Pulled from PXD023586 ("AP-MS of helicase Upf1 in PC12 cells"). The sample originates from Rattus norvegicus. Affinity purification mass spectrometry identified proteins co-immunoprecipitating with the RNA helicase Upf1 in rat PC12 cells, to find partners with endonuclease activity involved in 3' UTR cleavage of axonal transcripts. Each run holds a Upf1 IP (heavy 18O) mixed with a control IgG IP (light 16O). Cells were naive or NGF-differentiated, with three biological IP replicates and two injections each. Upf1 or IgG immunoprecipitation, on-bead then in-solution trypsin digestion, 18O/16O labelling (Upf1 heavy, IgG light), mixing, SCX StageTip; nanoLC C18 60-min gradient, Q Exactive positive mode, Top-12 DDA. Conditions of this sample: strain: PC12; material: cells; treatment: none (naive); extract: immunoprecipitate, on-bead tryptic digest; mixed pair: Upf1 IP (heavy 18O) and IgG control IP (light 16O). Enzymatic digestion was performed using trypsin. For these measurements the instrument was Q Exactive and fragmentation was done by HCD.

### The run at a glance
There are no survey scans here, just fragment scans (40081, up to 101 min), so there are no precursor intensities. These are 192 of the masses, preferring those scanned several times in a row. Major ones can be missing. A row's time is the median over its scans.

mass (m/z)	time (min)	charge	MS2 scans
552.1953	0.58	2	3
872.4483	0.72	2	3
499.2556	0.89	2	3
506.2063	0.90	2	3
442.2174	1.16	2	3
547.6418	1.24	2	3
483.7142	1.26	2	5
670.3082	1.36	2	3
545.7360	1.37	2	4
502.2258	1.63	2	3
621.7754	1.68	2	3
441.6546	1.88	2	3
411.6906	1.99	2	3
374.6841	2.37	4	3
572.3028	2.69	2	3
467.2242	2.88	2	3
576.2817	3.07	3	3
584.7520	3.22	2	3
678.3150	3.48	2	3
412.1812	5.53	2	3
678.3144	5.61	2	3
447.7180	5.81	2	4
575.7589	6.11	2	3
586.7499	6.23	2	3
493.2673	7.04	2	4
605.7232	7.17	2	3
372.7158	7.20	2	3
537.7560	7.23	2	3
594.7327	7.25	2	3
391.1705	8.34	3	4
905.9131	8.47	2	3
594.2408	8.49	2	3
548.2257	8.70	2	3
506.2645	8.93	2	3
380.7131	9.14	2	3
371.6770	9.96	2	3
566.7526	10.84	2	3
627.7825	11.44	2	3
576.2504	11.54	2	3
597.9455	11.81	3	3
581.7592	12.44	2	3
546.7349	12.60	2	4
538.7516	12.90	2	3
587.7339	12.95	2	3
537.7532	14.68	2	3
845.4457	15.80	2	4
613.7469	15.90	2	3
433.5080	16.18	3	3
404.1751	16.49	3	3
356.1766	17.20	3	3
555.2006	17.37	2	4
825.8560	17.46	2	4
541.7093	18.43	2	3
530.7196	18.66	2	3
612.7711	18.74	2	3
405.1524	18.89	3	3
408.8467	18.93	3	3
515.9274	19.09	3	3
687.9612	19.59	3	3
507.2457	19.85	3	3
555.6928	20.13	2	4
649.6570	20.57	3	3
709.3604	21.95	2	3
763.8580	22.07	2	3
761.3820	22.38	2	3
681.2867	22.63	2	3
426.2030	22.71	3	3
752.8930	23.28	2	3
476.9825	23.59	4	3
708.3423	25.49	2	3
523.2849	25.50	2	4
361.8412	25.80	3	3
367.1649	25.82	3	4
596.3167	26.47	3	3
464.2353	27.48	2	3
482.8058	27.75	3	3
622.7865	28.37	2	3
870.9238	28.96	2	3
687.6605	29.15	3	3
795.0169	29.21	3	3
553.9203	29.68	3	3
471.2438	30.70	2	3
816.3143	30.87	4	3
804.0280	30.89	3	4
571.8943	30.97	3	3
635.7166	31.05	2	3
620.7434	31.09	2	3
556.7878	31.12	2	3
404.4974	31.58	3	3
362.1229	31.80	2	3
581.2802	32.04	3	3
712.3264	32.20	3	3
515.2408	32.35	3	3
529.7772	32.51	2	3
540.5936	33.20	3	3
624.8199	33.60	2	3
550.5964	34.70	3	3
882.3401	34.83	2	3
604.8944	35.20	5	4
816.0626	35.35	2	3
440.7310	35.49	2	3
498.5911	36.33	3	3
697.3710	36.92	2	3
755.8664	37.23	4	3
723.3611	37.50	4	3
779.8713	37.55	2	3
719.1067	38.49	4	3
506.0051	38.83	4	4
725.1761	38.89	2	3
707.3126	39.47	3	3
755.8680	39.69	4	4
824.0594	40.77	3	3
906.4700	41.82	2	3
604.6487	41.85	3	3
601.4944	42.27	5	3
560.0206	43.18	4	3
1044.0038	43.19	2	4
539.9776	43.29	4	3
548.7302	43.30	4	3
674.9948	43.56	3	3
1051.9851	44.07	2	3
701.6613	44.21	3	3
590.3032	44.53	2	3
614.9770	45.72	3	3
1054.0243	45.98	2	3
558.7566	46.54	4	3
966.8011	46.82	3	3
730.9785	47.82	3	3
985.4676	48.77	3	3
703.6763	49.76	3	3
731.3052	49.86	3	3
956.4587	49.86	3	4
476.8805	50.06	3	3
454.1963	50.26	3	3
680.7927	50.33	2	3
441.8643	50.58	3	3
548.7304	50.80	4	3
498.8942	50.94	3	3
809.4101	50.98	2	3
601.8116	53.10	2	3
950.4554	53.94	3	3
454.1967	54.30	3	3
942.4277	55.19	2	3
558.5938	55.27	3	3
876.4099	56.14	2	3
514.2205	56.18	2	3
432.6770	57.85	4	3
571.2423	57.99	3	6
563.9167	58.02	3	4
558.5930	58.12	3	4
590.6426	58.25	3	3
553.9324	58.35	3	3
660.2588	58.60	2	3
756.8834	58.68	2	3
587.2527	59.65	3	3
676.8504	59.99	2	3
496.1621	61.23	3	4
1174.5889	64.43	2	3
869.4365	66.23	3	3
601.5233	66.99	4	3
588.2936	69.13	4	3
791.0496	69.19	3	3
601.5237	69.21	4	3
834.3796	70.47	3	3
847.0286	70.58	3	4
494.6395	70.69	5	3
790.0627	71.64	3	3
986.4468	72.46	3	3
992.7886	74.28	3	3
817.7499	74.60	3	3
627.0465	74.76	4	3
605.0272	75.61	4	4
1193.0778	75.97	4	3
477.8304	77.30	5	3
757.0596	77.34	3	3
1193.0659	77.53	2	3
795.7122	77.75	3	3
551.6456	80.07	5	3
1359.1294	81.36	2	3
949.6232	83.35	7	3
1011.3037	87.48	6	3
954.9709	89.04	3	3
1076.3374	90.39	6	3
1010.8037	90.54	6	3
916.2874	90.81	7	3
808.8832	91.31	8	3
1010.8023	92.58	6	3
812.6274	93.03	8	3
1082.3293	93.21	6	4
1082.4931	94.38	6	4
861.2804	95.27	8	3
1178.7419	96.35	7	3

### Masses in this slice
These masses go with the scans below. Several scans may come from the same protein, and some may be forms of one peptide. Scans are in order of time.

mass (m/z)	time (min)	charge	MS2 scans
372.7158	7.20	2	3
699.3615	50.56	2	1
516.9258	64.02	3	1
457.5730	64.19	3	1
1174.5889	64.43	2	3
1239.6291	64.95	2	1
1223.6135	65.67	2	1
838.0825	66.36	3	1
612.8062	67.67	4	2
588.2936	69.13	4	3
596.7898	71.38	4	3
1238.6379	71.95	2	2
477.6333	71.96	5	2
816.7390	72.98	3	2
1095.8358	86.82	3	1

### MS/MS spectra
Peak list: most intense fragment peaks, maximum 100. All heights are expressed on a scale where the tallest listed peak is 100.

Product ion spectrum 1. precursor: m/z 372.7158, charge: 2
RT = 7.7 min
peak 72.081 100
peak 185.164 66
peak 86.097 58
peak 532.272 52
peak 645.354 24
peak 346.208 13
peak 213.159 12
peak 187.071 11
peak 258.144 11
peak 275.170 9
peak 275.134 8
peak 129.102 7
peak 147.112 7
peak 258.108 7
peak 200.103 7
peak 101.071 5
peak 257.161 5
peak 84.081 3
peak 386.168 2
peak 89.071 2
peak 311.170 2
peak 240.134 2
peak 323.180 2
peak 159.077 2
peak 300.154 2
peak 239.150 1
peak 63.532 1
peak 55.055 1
Interpretation: VLGEAQK
Conf.: high
Not ruled out: none close
From: Immunoglobulin G-binding protein A (spa, P38507, Staphylococcus aureus), a common contaminant
Assignments:
- y1, 147.112
- y2, 275.170
- y3, 346.208
- y5, 532.272
- y6, 645.354
- y6^2, 323.180
- b2, 213.159
- y1-H2O, 129.102
- y2-H2O, 257.161
- y2-NH3, 258.144
- a2, 185.164
- internal GE-CO, 159.077
- internal GE, 187.071
- internal AQ, 200.103
- internal GEA, 258.108
- internal LGE, 300.154
- internal GEAQ, 386.168
- immonium V, 72.081
- immonium K-NH3, 84.081
- immonium L/I, 86.097
- immonium Q, 101.071

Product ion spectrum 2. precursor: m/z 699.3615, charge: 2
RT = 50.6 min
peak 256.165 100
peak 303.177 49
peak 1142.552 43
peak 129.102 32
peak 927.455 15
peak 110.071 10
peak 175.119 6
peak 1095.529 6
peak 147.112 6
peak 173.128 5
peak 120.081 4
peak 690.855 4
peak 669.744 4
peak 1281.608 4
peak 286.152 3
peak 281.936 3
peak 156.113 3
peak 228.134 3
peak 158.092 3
Interpretation: no peptide assigned

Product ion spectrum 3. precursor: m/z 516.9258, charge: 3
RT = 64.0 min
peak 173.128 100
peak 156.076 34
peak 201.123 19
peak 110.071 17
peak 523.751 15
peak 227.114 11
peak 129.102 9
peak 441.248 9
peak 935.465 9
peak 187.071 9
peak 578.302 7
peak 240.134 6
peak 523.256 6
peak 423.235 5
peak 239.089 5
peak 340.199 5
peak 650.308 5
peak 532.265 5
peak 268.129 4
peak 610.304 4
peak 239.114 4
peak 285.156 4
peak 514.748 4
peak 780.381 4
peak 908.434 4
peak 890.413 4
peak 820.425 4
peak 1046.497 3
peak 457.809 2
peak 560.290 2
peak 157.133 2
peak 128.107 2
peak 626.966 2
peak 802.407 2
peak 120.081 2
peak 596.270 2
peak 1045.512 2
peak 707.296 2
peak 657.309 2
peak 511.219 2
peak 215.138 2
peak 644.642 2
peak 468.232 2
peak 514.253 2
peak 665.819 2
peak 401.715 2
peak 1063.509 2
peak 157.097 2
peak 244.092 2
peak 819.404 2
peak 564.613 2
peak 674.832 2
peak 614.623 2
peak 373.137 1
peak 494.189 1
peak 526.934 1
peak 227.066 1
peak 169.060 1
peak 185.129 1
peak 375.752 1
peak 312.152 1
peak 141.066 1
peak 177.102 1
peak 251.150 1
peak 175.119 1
Interpretation: SLEGVQDELHTLAH
Conf.: high
Not ruled out: none close
From: Tyrosine 3-monooxygenase (Th, P04177)
Assignments:
- y1, 156.076
- y2, 227.114
- y3, 340.199
- y4, 441.248
- y5, 578.302
- y7, 820.425
- y8, 935.465
- y8^2, 468.232
- y9, 1063.509
- y9^2, 532.265
- y11^2, 610.304
- y12^2, 674.832
- b2, 201.123
- y4-H2O, 423.235
- y5-H2O, 560.290
- y7-H2O, 802.407
- y7-H2O^2, 401.715
- y9-H2O, 1045.512
- y9-NH3, 1046.497
- y9-H2O^2, 523.256
- y9-NH3^2, 523.751
- y12-H2O^2, 665.819
- b3-H2O, 312.152
- a2, 173.128
- internal GV-CO, 129.102
- internal GV, 157.097
- internal LA-CO, 157.133
- internal EG-H2O, 169.060
- internal LA, 185.129
- internal EG, 187.071
- internal TL, 215.138
- internal HT, 239.114
- internal QD, 244.092
- internal LH, 251.150
- internal GVQ, 285.156
- internal QDE, 373.137
- immonium H, 110.071

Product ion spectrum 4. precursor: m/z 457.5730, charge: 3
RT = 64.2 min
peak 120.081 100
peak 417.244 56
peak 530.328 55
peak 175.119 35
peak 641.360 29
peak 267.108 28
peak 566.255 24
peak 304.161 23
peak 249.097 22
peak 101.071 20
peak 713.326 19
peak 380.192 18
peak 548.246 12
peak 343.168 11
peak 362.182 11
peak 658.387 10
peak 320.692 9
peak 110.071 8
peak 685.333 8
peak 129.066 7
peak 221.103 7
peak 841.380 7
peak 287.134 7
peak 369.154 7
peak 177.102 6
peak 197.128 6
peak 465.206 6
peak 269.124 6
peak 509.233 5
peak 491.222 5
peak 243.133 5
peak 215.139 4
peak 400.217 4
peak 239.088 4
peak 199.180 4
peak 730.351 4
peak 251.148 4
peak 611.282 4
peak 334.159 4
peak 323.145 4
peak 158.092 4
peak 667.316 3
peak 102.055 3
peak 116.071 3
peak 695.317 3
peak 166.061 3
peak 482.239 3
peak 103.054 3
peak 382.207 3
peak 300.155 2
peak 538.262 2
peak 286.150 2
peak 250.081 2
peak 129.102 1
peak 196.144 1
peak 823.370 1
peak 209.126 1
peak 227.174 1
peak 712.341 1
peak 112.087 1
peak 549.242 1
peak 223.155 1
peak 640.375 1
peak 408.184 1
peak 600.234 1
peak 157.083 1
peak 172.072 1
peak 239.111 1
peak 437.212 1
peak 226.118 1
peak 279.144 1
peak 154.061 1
Interpretation: EHLEGFQLLER
Conf.: high
Not ruled out: none close
From: Tyrosine 3-monooxygenase (Th, P04177)
Assignments:
- y1, 175.119
- y2, 304.161
- y3, 417.244
- y3^2, 209.126
- y4, 530.328
- y5, 658.387
- b2, 267.108
- b3, 380.192
- b4, 509.233
- b5, 566.255
- b6, 713.326
- b7, 841.380
- y1-NH3, 158.092
- y2-H2O, 286.150
- y2-NH3, 287.134
- y3-NH3, 400.217
- y5-H2O, 640.375
- y5-NH3, 641.360
- y5-H2O^2, 320.692
- b2-H2O, 249.097
- b3-H2O, 362.182
- b4-H2O, 491.222
- b5-H2O, 548.246
- b6-H2O, 695.317
- b7-H2O, 823.370
- a1, 102.055
- a2, 239.111
- a5, 538.262
- a6, 685.333
- internal LL-CO, 199.180
- internal LE-CO, 215.139
- internal HL-CO, 223.155
- internal LL, 227.174
- internal LE, 243.133
- internal HL, 251.148
- internal LEG, 300.155
- internal HLEG, 437.212
- immonium Q, 101.071
- immonium H, 110.071
- immonium R-NH3, 112.087
- immonium F, 120.081

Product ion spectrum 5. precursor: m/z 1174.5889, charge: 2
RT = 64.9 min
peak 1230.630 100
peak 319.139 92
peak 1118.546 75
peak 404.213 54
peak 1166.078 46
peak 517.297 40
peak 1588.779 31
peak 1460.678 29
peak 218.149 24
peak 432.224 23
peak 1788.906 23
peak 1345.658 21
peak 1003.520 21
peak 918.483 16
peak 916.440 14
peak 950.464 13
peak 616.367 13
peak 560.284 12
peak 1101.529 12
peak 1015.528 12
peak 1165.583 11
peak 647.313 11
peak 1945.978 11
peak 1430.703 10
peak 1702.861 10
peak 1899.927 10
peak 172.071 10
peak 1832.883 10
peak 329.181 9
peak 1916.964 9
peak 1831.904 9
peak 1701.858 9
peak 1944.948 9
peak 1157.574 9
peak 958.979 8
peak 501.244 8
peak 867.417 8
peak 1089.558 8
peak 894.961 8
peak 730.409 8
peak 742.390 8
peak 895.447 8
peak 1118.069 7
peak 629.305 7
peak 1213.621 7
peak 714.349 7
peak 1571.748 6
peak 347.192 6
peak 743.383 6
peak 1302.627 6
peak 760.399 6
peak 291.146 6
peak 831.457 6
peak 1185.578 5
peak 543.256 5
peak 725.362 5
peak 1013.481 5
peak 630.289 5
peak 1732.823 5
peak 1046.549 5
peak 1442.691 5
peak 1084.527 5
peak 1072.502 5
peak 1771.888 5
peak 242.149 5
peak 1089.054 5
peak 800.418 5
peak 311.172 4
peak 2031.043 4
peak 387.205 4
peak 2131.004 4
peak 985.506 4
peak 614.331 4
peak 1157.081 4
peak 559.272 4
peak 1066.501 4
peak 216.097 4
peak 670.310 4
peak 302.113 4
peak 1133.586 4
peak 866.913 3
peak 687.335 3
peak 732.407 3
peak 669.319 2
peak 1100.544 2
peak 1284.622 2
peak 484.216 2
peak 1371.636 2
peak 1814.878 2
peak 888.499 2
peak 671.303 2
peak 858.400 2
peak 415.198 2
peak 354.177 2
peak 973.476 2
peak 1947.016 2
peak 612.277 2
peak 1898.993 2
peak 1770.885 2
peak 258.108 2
Interpretation: NGFIQSLKDDPSQSTNVLGEAK
Conf.: high
Not ruled out: none close
From: Immunoglobulin G-binding protein A (spa, P38507, Staphylococcus aureus), a common contaminant
Assignments:
- y2, 218.149
- y3, 347.192
- y4, 404.213
- y5, 517.297
- y6, 616.367
- y7, 730.409
- y8, 831.457
- y9, 918.483
- y10, 1046.549
- y11, 1133.586
- y12, 1230.630
- y13, 1345.658
- y14, 1460.678
- y15, 1588.779
- y16, 1701.858
- y17, 1788.906
- y17^2, 894.961
- y18, 1916.964
- y18^2, 958.979
- y19^2, 1015.528
- y20^2, 1089.054
- b2, 172.071
- b3, 319.139
- b4, 432.224
- b5, 560.284
- b6, 647.313
- b7, 760.399
- b8, 888.499
- b9, 1003.520
- b10, 1118.546
- b12, 1302.627
- b13, 1430.703
- b16, 1732.823
- b16^2, 866.913
- b17, 1831.904
- b17^2, 916.440
- b18, 1944.948
- b20, 2131.004
- b21^2, 1101.529
- y3-H2O, 329.181
- y12-NH3, 1213.621
- y14-H2O, 1442.691
- y15-NH3, 1571.748
- y17-H2O, 1770.885
- y17-NH3, 1771.888
- y18-NH3, 1899.927
- y18-NH3^2, 950.464
- b3-NH3, 302.113
- b4-NH3, 415.198
- b5-NH3, 543.256
- b6-H2O, 629.305
- b6-NH3, 630.289
- b7-H2O, 742.390
- b7-NH3, 743.383
- b9-H2O, 985.506
- b10-H2O, 1100.544
- b12-H2O, 1284.622
- b16-NH3^2, 858.400
- b17-NH3, 1814.878
- a3, 291.146
- a7, 732.407
- p-H2O^2, 1165.583
- p-NH3^2, 1166.078
- internal QS, 216.097
- internal IQ, 242.149
- internal GEA, 258.108
- y20^2 M+1, 1089.558
- y16 M+1, 1702.861

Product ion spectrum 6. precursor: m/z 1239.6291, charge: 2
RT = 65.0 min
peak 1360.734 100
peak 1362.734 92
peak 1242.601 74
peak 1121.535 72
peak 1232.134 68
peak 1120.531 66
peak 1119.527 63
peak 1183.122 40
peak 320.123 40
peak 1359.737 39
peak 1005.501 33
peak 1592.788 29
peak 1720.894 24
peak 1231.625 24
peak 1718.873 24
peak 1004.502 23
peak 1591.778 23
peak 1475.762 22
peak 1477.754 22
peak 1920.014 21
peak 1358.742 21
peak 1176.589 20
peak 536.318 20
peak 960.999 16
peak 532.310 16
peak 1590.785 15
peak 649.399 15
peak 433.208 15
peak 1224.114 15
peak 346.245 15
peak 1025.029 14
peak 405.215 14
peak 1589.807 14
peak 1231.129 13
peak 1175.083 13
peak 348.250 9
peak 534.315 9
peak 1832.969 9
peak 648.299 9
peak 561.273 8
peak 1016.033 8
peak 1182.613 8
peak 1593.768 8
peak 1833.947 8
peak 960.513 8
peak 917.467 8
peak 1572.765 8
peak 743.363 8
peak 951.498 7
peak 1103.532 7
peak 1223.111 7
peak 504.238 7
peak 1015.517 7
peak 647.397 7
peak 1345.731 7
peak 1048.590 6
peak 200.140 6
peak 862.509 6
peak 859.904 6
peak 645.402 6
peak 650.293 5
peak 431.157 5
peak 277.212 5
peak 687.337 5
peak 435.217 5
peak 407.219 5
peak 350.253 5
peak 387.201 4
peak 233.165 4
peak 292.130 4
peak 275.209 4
Interpretation: N(+0.98)GFIQSLKDDPSQSTNVLGEAKK as its M+1 isotope
Conf.: fairly high
Not ruled out: none close
From: Immunoglobulin G-binding protein A (spa, P38507, Staphylococcus aureus), a common contaminant
Assignments:
- y2, 275.209
- y3, 346.245
- y5, 532.310
- y6, 645.402
- y13, 1358.742
- b3, 320.123
- b4, 433.208
- b5, 561.273
- b6, 648.299
- b9, 1004.502
- b10, 1119.527
- b7-H2O, 743.363
- a3, 292.130
- a4, 405.215
- b9 M+1, 1005.501
- b10 M+1, 1120.531
- b10 M+2, 1121.535
- y13 M+1, 1359.737

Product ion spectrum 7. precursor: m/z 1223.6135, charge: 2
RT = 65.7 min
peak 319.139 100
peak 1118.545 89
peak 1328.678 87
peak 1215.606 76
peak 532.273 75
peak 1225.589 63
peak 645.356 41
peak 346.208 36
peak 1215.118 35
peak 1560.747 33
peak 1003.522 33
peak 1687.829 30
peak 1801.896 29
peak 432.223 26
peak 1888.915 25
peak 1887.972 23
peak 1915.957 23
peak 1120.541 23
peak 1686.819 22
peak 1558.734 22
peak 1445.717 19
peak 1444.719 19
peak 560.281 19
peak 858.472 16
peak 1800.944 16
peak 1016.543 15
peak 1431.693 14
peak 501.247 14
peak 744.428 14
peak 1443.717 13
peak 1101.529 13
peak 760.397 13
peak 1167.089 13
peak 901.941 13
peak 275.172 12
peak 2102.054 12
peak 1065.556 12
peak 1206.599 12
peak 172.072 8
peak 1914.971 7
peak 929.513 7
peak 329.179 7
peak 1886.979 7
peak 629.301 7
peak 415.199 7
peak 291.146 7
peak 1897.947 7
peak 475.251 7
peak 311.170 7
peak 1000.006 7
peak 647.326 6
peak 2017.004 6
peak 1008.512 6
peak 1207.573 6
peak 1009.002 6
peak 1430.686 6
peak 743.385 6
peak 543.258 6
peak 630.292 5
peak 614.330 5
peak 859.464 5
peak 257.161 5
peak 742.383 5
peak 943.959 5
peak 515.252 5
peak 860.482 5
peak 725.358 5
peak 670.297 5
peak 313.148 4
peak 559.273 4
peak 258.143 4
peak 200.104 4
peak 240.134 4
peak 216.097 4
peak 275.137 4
Relative to scan 1, this peptide measures about 1701.80 Da heavier. Recurring here: scan 1's y2, y3, y5 and y6. Shifted by that mass: scan 1's b2 to 1914.971 (b18 here).
Interpretation: NGFIQSLKDDPSQSANVLGEAQK
Conf.: high
Not ruled out: none close
From: Immunoglobulin G-binding protein A (spa, P38507, Staphylococcus aureus), a common contaminant
Assignments:
- y2, 275.172
- y3, 346.208
- y4, 475.251
- y5, 532.273
- y6, 645.356
- y7, 744.428
- y8, 858.472
- y9, 929.513
- y10, 1016.543
- y13, 1328.678
- y14, 1443.717
- y15, 1558.734
- y16, 1686.819
- y18, 1886.979
- y18^2, 943.959
- b2, 172.072
- b3, 319.139
- b4, 432.223
- b5, 560.281
- b6, 647.326
- b7, 760.397
- b9, 1003.522
- b10, 1118.545
- b11, 1215.606
- b13, 1430.686
- b17, 1801.896
- b18, 1914.971
- y2-H2O, 257.161
- y2-NH3, 258.143
- y3-NH3, 329.179
- y5-NH3, 515.252
- b4-NH3, 415.199
- b5-NH3, 543.258
- b6-H2O, 629.301
- b6-NH3, 630.292
- b7-H2O, 742.383
- b7-NH3, 743.385
- b10-NH3, 1101.529
- b18-NH3, 1897.947
- a3, 291.146
- p-NH3^2, 1215.118
- internal AQ, 200.104
- internal QS, 216.097
- internal PSQ, 313.148
- y14 M+1, 1444.719
- y14 M+2, 1445.717
- y16 M+1, 1687.829

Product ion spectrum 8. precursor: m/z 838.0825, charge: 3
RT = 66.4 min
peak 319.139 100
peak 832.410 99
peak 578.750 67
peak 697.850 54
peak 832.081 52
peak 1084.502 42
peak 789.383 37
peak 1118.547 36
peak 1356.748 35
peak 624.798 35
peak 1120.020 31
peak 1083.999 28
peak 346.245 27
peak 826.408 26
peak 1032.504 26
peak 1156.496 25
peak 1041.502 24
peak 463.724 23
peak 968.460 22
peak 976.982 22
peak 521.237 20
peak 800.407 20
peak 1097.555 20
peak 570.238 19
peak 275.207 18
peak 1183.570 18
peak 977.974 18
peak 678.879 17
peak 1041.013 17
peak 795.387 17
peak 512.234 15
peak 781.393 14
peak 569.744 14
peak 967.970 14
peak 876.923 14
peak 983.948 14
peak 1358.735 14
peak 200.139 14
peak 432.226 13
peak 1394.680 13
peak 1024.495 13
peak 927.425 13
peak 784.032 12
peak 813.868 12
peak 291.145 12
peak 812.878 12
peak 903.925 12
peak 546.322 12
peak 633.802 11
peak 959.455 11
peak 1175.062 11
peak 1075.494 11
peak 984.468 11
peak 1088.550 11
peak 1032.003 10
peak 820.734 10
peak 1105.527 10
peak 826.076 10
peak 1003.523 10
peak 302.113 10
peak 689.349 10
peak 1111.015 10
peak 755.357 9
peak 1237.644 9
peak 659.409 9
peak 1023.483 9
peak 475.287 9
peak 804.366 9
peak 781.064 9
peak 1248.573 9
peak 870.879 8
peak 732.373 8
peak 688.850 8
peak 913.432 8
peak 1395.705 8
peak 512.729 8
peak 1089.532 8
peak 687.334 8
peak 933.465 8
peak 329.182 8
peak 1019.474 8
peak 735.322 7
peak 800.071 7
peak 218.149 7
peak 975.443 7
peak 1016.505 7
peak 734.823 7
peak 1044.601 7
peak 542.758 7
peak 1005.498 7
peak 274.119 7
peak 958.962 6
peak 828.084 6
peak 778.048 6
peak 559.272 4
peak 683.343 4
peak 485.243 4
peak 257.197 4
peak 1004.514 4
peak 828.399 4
Interpretation: NGFIQSLKDDPSQSANLLAEAKK and a calcium ion in place of two protons (+37.947 Da), position not fixed by the fragments
Conf.: fairly high
Not ruled out: none close
From: Immunoglobulin G-binding protein A (spa, P38507, Staphylococcus aureus), a common contaminant
Assignments:
- y2, 275.207
- y3, 346.245
- y4, 475.287
- y5, 546.322
- y6, 659.409
- y10, 1044.601
- y13, 1356.748
- y13^2, 678.879
- y14^2, 755.357
- y15^2, 812.878
- y16^2, 876.923
- y17^2, 933.465
- y18^2, 976.982
- y19^2, 1041.013
- y20^2, 1097.555
- y21^3, 781.064
- y22^3, 800.071
- b3, 319.139
- b4, 432.226
- b9, 1003.523
- b10, 1156.496
- b10^2, 578.750
- b13^2, 734.823
- b15^2, 813.868
- b16^2, 870.879
- b17^2, 927.425
- b19^2, 1019.474
- b20^2, 1083.999
- b22^2, 1183.570
- y2-H2O, 257.197
- y15-NH3^2, 804.366
- y18-H2O^2, 967.970
- y18-NH3^2, 968.460
- y19-H2O^2, 1032.003
- y19-NH3^2, 1032.504
- y20-H2O^2, 1088.550
- b3-NH3, 302.113
- b10-H2O^2, 569.744
- b10-NH3^2, 570.238
- b18-NH3^2, 975.443
- b20-NH3^2, 1075.494
- b21-NH3^2, 1111.015
- b22-NH3^2, 1175.062
- a3, 291.145
- p-H2O^3, 832.081
- p-NH3^3, 832.410
- internal AK, 200.139
- internal IQS, 329.182
- b13^2 M+1, 735.322
- y21^3 M+1, 781.393
- y22^3 M+1, 800.407
- b20^2 M+1, 1084.502

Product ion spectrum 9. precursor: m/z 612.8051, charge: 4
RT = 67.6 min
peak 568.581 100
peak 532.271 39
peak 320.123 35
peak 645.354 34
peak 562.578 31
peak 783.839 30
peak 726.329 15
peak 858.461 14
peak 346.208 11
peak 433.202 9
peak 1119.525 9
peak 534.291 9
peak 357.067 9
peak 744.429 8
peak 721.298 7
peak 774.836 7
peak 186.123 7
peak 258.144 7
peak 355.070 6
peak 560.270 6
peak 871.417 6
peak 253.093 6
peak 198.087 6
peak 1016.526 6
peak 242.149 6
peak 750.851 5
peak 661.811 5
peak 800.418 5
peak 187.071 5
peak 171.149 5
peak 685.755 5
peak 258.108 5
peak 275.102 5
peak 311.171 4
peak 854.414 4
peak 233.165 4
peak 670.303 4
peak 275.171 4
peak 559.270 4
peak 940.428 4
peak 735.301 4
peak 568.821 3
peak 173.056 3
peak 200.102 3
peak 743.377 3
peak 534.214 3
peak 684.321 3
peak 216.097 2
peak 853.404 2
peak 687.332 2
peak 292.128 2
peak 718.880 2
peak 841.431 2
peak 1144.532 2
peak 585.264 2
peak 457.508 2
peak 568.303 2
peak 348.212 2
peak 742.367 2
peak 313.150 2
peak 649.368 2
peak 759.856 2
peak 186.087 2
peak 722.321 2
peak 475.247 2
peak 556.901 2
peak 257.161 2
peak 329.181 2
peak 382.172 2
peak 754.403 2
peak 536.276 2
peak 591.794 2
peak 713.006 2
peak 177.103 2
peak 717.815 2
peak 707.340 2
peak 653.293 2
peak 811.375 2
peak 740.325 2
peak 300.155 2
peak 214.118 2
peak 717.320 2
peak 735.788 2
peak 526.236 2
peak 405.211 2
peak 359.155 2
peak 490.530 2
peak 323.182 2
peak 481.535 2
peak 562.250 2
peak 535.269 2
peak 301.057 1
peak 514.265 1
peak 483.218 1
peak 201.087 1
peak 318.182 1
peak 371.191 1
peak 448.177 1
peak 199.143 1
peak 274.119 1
Interpretation: N(+0.98)GFIQSLKDDPSQSANVLGEAQK as its M+1 isotope
Conf.: fairly high
Not ruled out: none close
From: Immunoglobulin G-binding protein A (spa, P38507, Staphylococcus aureus), a common contaminant
Assignments:
- y2, 275.171
- y3, 346.208
- y4, 475.247
- y5, 532.271
- y6, 645.354
- y6^2, 323.182
- y7, 744.429
- y8, 858.461
- y10, 1016.526
- b2, 173.056
- b3, 320.123
- b4, 433.202
- b10, 1119.525
- b10^2, 560.270
- b14^2, 759.856
- y2-H2O, 257.161
- y2-NH3, 258.144
- y3-NH3, 329.181
- y5-H2O, 514.265
- y8-NH3, 841.431
- b7-H2O, 743.377
- b13-H2O^2, 707.340
- b14-H2O^2, 750.851
- a3, 292.128
- a4, 405.211
- internal GEA, 258.108
- internal LGE, 300.155
- internal PSQ, 313.150
- internal GFI, 318.182
- internal KDD, 359.155
- internal LGEA, 371.191
- internal PSQSAN, 585.264

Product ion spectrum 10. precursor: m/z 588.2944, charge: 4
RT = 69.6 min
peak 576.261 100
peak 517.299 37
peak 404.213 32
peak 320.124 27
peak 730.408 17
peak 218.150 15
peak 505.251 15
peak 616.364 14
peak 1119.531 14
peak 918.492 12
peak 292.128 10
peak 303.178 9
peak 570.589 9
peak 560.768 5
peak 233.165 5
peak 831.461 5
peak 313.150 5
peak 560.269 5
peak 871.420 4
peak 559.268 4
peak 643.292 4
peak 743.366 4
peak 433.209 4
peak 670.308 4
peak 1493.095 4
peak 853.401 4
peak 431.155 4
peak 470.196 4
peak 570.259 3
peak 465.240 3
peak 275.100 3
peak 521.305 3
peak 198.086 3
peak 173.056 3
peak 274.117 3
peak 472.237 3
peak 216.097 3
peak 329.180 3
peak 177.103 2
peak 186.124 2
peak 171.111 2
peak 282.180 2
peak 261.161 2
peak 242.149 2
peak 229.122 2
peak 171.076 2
Interpretation: N(+0.98)GFIQSLKDDPSQSTNVLGEAK as its M+1 isotope
Conf.: fairly high
Not ruled out: none close
From: Immunoglobulin G-binding protein A (spa, P38507, Staphylococcus aureus), a common contaminant
Assignments:
- y2, 218.150
- y4, 404.213
- y5, 517.299
- y6, 616.364
- y7, 730.408
- y8, 831.461
- y9, 918.492
- b2, 173.056
- b3, 320.124
- b4, 433.209
- b10, 1119.531
- b10^2, 560.269
- y3-H2O, 329.180
- b7-H2O, 743.366
- a3, 292.128
- internal LG, 171.111
- internal QS-H2O, 198.086
- internal QS, 216.097
- internal FI-CO, 233.165
- internal IQ, 242.149
- internal FI, 261.161
- internal PSQ, 313.150
- internal LKDD, 472.237
- b10^2 M+1, 560.768

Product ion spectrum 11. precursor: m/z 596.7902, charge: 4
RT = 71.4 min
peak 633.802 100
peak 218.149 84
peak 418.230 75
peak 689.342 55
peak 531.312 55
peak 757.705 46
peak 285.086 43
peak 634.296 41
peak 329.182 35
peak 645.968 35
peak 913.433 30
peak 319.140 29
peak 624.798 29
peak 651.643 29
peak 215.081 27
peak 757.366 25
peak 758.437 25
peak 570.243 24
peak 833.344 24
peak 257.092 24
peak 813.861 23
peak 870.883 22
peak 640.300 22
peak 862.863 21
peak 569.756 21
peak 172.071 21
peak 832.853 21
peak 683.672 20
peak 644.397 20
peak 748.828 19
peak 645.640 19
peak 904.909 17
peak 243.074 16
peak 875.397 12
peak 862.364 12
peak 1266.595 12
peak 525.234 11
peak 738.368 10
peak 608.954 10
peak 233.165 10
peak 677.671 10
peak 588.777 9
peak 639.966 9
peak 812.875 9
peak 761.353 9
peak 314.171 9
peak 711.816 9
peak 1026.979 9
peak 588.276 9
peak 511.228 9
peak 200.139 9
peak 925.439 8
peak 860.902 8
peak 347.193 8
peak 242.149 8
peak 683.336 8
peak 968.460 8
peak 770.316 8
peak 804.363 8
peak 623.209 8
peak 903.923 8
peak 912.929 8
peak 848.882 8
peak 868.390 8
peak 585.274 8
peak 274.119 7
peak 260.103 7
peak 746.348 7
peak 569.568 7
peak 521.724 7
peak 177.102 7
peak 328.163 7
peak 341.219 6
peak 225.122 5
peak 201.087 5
Interpretation: none found

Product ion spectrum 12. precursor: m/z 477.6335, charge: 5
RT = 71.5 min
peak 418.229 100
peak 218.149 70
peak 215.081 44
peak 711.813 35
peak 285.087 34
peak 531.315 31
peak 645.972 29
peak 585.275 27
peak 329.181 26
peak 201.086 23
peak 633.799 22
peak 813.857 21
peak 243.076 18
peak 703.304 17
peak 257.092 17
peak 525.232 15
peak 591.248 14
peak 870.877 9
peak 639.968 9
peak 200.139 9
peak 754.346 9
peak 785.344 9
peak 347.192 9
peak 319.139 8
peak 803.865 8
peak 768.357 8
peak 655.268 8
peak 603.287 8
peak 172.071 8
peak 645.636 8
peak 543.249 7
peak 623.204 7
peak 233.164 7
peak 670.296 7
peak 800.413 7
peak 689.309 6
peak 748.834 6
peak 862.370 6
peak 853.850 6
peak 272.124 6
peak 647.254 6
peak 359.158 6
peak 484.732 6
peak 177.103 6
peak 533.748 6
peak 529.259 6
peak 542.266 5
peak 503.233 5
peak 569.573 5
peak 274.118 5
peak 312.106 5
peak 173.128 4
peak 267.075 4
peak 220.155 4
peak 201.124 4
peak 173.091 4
Interpretation: no confident match

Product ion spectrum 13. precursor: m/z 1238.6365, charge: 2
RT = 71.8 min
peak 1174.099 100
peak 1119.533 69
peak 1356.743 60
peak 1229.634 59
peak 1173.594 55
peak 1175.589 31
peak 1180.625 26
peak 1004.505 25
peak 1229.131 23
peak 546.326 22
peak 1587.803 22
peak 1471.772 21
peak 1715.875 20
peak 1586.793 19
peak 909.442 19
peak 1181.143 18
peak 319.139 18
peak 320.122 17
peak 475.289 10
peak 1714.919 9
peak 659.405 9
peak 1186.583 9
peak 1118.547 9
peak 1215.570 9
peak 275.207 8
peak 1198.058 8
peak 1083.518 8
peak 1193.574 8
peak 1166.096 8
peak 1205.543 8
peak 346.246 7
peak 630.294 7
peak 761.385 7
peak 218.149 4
Interpretation: NGFIQ(+0.98)SLKDDPSQSANLLAEAKK as its M+1 isotope
Conf.: fairly high
Not ruled out: none close
From: Immunoglobulin G-binding protein A (spa, P38507, Staphylococcus aureus), a common contaminant
Assignments:
- y2, 275.207
- y3, 346.246
- y4, 475.289
- y5, 546.326
- y6, 659.405
- y13, 1356.743
- y14, 1471.772
- y15, 1586.793
- y16, 1714.919
- b3, 319.139
- b7, 761.385
- b9, 1004.505
- b10, 1119.533
- b6-H2O, 630.294
- p-H2O^2, 1229.131
- p-NH3^2, 1229.634
- y15 M+1, 1587.803

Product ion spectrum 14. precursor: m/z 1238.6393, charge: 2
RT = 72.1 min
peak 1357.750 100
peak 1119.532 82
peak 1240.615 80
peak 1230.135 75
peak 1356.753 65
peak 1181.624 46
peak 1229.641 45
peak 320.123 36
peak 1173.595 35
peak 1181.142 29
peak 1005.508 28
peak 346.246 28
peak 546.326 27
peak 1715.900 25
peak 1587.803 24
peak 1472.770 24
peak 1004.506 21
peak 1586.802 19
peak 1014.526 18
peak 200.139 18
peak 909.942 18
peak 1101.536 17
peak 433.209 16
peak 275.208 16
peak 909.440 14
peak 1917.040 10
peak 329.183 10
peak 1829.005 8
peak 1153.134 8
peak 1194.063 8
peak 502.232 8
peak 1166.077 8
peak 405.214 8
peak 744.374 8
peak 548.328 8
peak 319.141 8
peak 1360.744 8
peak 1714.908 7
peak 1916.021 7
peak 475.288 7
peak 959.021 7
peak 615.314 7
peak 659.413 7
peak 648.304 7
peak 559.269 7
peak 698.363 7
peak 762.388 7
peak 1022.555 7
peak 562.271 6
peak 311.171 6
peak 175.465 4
Interpretation: N(+0.98)GFIQSLKDDPSQSANLLAEAKK as its M+1 isotope
Conf.: low
Not ruled out: N(+0.98)GFIQSLKDDPSQ(+0.98)SANLLAEAKK [very low]; N(+0.98)GFIQSLKDDPSQSAN(+0.98)LLAEAKK [very low]
From: Immunoglobulin G-binding protein A (spa, P38507, Staphylococcus aureus), a common contaminant
Assignments for the first candidate:
- y2, 275.208
- y3, 346.246
- y4, 475.288
- y5, 546.326
- y6, 659.413
- y13, 1356.753
- y15, 1586.802
- y16, 1714.908
- b3, 320.123
- b4, 433.209
- b6, 648.304
- b9, 1004.506
- b10, 1119.532
- a4, 405.214
- p-NH3^2, 1229.641
- internal IQS-H2O, 311.171
- internal IQS, 329.183
- b9 M+1, 1005.508
- p-NH3^2 M+1, 1230.135
- y13 M+1, 1357.750
- y15 M+1, 1587.803
- y16 M+1, 1715.900

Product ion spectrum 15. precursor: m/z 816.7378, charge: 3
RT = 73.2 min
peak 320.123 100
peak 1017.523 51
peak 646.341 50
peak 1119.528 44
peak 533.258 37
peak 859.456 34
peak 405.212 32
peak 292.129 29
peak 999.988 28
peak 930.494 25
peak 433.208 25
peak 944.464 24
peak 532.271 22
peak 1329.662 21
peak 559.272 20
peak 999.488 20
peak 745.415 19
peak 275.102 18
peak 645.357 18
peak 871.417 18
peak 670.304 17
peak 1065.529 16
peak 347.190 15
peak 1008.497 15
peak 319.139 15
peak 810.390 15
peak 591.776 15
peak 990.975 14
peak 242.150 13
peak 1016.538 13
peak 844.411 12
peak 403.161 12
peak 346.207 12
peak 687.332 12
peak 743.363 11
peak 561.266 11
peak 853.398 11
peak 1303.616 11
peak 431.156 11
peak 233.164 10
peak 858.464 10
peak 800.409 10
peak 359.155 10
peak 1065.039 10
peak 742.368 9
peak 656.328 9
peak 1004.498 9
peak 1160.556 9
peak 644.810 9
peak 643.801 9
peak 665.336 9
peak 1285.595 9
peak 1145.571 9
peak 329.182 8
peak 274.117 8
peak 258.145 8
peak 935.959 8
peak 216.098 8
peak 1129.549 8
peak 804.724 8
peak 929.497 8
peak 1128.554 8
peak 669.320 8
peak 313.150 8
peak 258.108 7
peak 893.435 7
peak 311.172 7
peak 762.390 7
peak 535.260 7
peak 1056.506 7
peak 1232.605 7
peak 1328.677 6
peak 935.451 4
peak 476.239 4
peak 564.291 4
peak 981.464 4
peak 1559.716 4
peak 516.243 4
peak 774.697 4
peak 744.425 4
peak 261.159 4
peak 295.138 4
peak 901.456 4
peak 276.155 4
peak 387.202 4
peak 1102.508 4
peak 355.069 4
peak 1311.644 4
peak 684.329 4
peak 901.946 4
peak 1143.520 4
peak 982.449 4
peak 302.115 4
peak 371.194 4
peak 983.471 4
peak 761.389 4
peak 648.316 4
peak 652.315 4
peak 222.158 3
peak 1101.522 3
Interpretation: N(+0.98)GFIQSLKDDPSQSANVLGEAQ(+0.98)K
Conf.: fairly high
Not ruled out: none close
From: Immunoglobulin G-binding protein A (spa, P38507, Staphylococcus aureus), a common contaminant
Assignments:
- y2, 276.155
- y3, 347.190
- y4, 476.239
- y5, 533.258
- y6, 646.341
- y7, 745.415
- y8, 859.456
- y9, 930.494
- y10, 1017.523
- y11, 1145.571
- y12, 1232.605
- y13, 1329.662
- y13^2, 665.336
- y15, 1559.716
- y16^2, 844.411
- y18^2, 944.464
- y19^2, 1008.497
- y20^2, 1065.039
- b3, 320.123
- b4, 433.208
- b5, 561.266
- b7, 761.389
- b9, 1004.498
- b10, 1119.528
- b12, 1303.616
- b12^2, 652.315
- b17^2, 901.946
- y2-H2O, 258.145
- y3-H2O, 329.182
- y11-NH3, 1128.554
- y11-H2O^2, 564.291
- y13-H2O, 1311.644
- y13-H2O^2, 656.328
- y18-H2O^2, 935.451
- y18-NH3^2, 935.959
- y19-H2O^2, 999.488
- y19-NH3^2, 999.988
- y21-H2O^2, 1129.549
- b3-H2O, 302.115
- b7-H2O, 743.363
- b10-H2O, 1101.522
- b10-NH3, 1102.508
- b12-H2O, 1285.595
- b12-NH3^2, 643.801
- a3, 292.129
- a4, 405.212
- internal QS, 216.098
- internal FI-CO, 233.164
- internal IQ, 242.150
- internal GEA, 258.108
- internal FI, 261.159
- internal PSQ-H2O, 295.138
- internal PSQ, 313.150
- internal KDD, 359.155
- internal LGEA, 371.194

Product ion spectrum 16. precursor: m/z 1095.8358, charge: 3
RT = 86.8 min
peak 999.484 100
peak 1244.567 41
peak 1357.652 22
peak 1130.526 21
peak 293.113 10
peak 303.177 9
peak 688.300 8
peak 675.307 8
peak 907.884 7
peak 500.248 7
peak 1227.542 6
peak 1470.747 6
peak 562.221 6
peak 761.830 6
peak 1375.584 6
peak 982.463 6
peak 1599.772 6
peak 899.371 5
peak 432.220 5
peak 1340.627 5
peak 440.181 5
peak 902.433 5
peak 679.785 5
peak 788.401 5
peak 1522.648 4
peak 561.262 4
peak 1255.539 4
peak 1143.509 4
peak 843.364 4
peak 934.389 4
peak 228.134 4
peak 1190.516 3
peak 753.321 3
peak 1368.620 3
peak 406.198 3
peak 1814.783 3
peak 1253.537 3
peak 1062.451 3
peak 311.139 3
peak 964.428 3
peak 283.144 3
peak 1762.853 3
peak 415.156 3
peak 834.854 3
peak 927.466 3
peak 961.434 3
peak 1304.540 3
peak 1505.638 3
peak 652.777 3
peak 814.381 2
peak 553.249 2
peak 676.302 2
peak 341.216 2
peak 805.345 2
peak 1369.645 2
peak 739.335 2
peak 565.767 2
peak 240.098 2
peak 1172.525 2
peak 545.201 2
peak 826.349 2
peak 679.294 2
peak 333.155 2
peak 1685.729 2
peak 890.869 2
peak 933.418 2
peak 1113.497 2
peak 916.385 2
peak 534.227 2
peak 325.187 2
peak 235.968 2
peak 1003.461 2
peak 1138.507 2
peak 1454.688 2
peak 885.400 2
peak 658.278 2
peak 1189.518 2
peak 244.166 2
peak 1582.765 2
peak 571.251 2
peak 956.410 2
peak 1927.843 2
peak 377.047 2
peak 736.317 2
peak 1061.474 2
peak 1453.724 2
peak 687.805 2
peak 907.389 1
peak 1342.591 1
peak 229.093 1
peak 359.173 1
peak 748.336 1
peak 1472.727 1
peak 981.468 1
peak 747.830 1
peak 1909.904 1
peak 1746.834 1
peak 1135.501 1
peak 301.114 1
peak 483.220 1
Interpretation: ADNNFN(+0.98)KEQQNAFYEILNMPNLNEEQR as its M+1 isotope
Conf.: fairly high
Not ruled out: none close
From: Immunoglobulin G-binding protein A (spa, P38507, Staphylococcus aureus), a common contaminant
Assignments:
- y2, 303.177
- y3, 432.220
- y4, 561.262
- y5, 675.307
- y7, 902.433
- y8, 999.484
- y8^2, 500.248
- y9, 1130.526
- y9^2, 565.767
- y10, 1244.567
- y11, 1357.652
- y12, 1470.747
- y13, 1599.772
- y14, 1762.853
- y15, 1909.904
- b3, 301.114
- b4, 415.156
- b5, 562.221
- b7, 805.345
- b8, 934.389
- b9, 1062.451
- b10, 1190.516
- b11, 1304.540
- b11^2, 652.777
- b12, 1375.584
- b12^2, 688.300
- b13, 1522.648
- b13^2, 761.830
- b14, 1685.729
- b14^2, 843.364
- b15^2, 907.884
- b16, 1927.843
- b16^2, 964.428
- b19^2, 1143.509
- y5-NH3, 658.278
- y7-NH3, 885.400
- y8-H2O, 981.468
- y8-NH3, 982.463
- y9-NH3, 1113.497
- y10-NH3, 1227.542
- y11-NH3, 1340.627
- y12-NH3, 1453.724
- y13-NH3, 1582.765
- b5-NH3, 545.201
- b8-H2O, 916.385
- b12-H2O^2, 679.294
- b12-NH3^2, 679.785
- b13-NH3, 1505.638
- b13-NH3^2, 753.321
- b14-NH3^2, 834.854
- b15-NH3^2, 899.371
- a5, 534.227
- internal LN, 228.134
- internal NN, 229.093
- internal FY-CO, 283.144
- internal YE, 293.113
- internal FY, 311.139
- internal PNL, 325.187
- internal NAF, 333.155
- internal ILN, 341.216
- internal LNM, 359.173
- internal YEI, 406.198
- internal FYE, 440.181

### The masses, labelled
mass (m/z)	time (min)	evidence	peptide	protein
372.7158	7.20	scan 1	VLGEAQK	spa of Staphylococcus aureus, a contaminant
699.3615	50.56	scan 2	unknown	-
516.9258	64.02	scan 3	SLEGVQDELHTLAH	Th
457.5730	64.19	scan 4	EHLEGFQLLER	Th
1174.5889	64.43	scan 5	NGFIQSLKDDPSQSTNVLGEAK	spa of Staphylococcus aureus, a contaminant
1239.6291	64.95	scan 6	N(+0.98)GFIQSLKDDPSQSTNVLGEAKK as its M+1 isotope	spa of Staphylococcus aureus, a contaminant
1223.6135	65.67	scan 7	NGFIQSLKDDPSQSANVLGEAQK	spa of Staphylococcus aureus, a contaminant
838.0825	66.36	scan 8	NGFIQSLKDDPSQSANLLAEAKK plus a calcium ion in place of two protons (+37.947 Da), site not determined	spa of Staphylococcus aureus, a contaminant
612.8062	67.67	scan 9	N(+0.98)GFIQSLKDDPSQSANVLGEAQK as its M+1 isotope	spa of Staphylococcus aureus, a contaminant
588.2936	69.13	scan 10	N(+0.98)GFIQSLKDDPSQSTNVLGEAK as its M+1 isotope	spa of Staphylococcus aureus, a contaminant
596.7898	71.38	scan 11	unknown	-
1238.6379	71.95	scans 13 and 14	NGFIQ(+0.98)SLKDDPSQSANLLAEAKK as its M+1 isotope	spa of Staphylococcus aureus, a contaminant
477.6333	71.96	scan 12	unknown	-
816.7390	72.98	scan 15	N(+0.98)GFIQSLKDDPSQSANVLGEAQ(+0.98)K	spa of Staphylococcus aureus, a contaminant
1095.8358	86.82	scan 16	ADNNFN(+0.98)KEQQNAFYEILNMPNLNEEQR as its M+1 isotope	spa of Staphylococcus aureus, a contaminant

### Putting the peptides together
- Scans 1, 5, 6, 7, 8, 9, 10, 13, 14, 15 and 16: 6 peptides of Immunoglobulin G-binding protein A (spa, P38507, Staphylococcus aureus), a common contaminant. These scans cover residues 62-84, 123-145 and 154-203 of its 508 residues.
- Scans 3 and 4: 2 peptides of Tyrosine 3-monooxygenase (Th, P04177). These scans cover residues 251-261 and 479-492 of its 498 residues.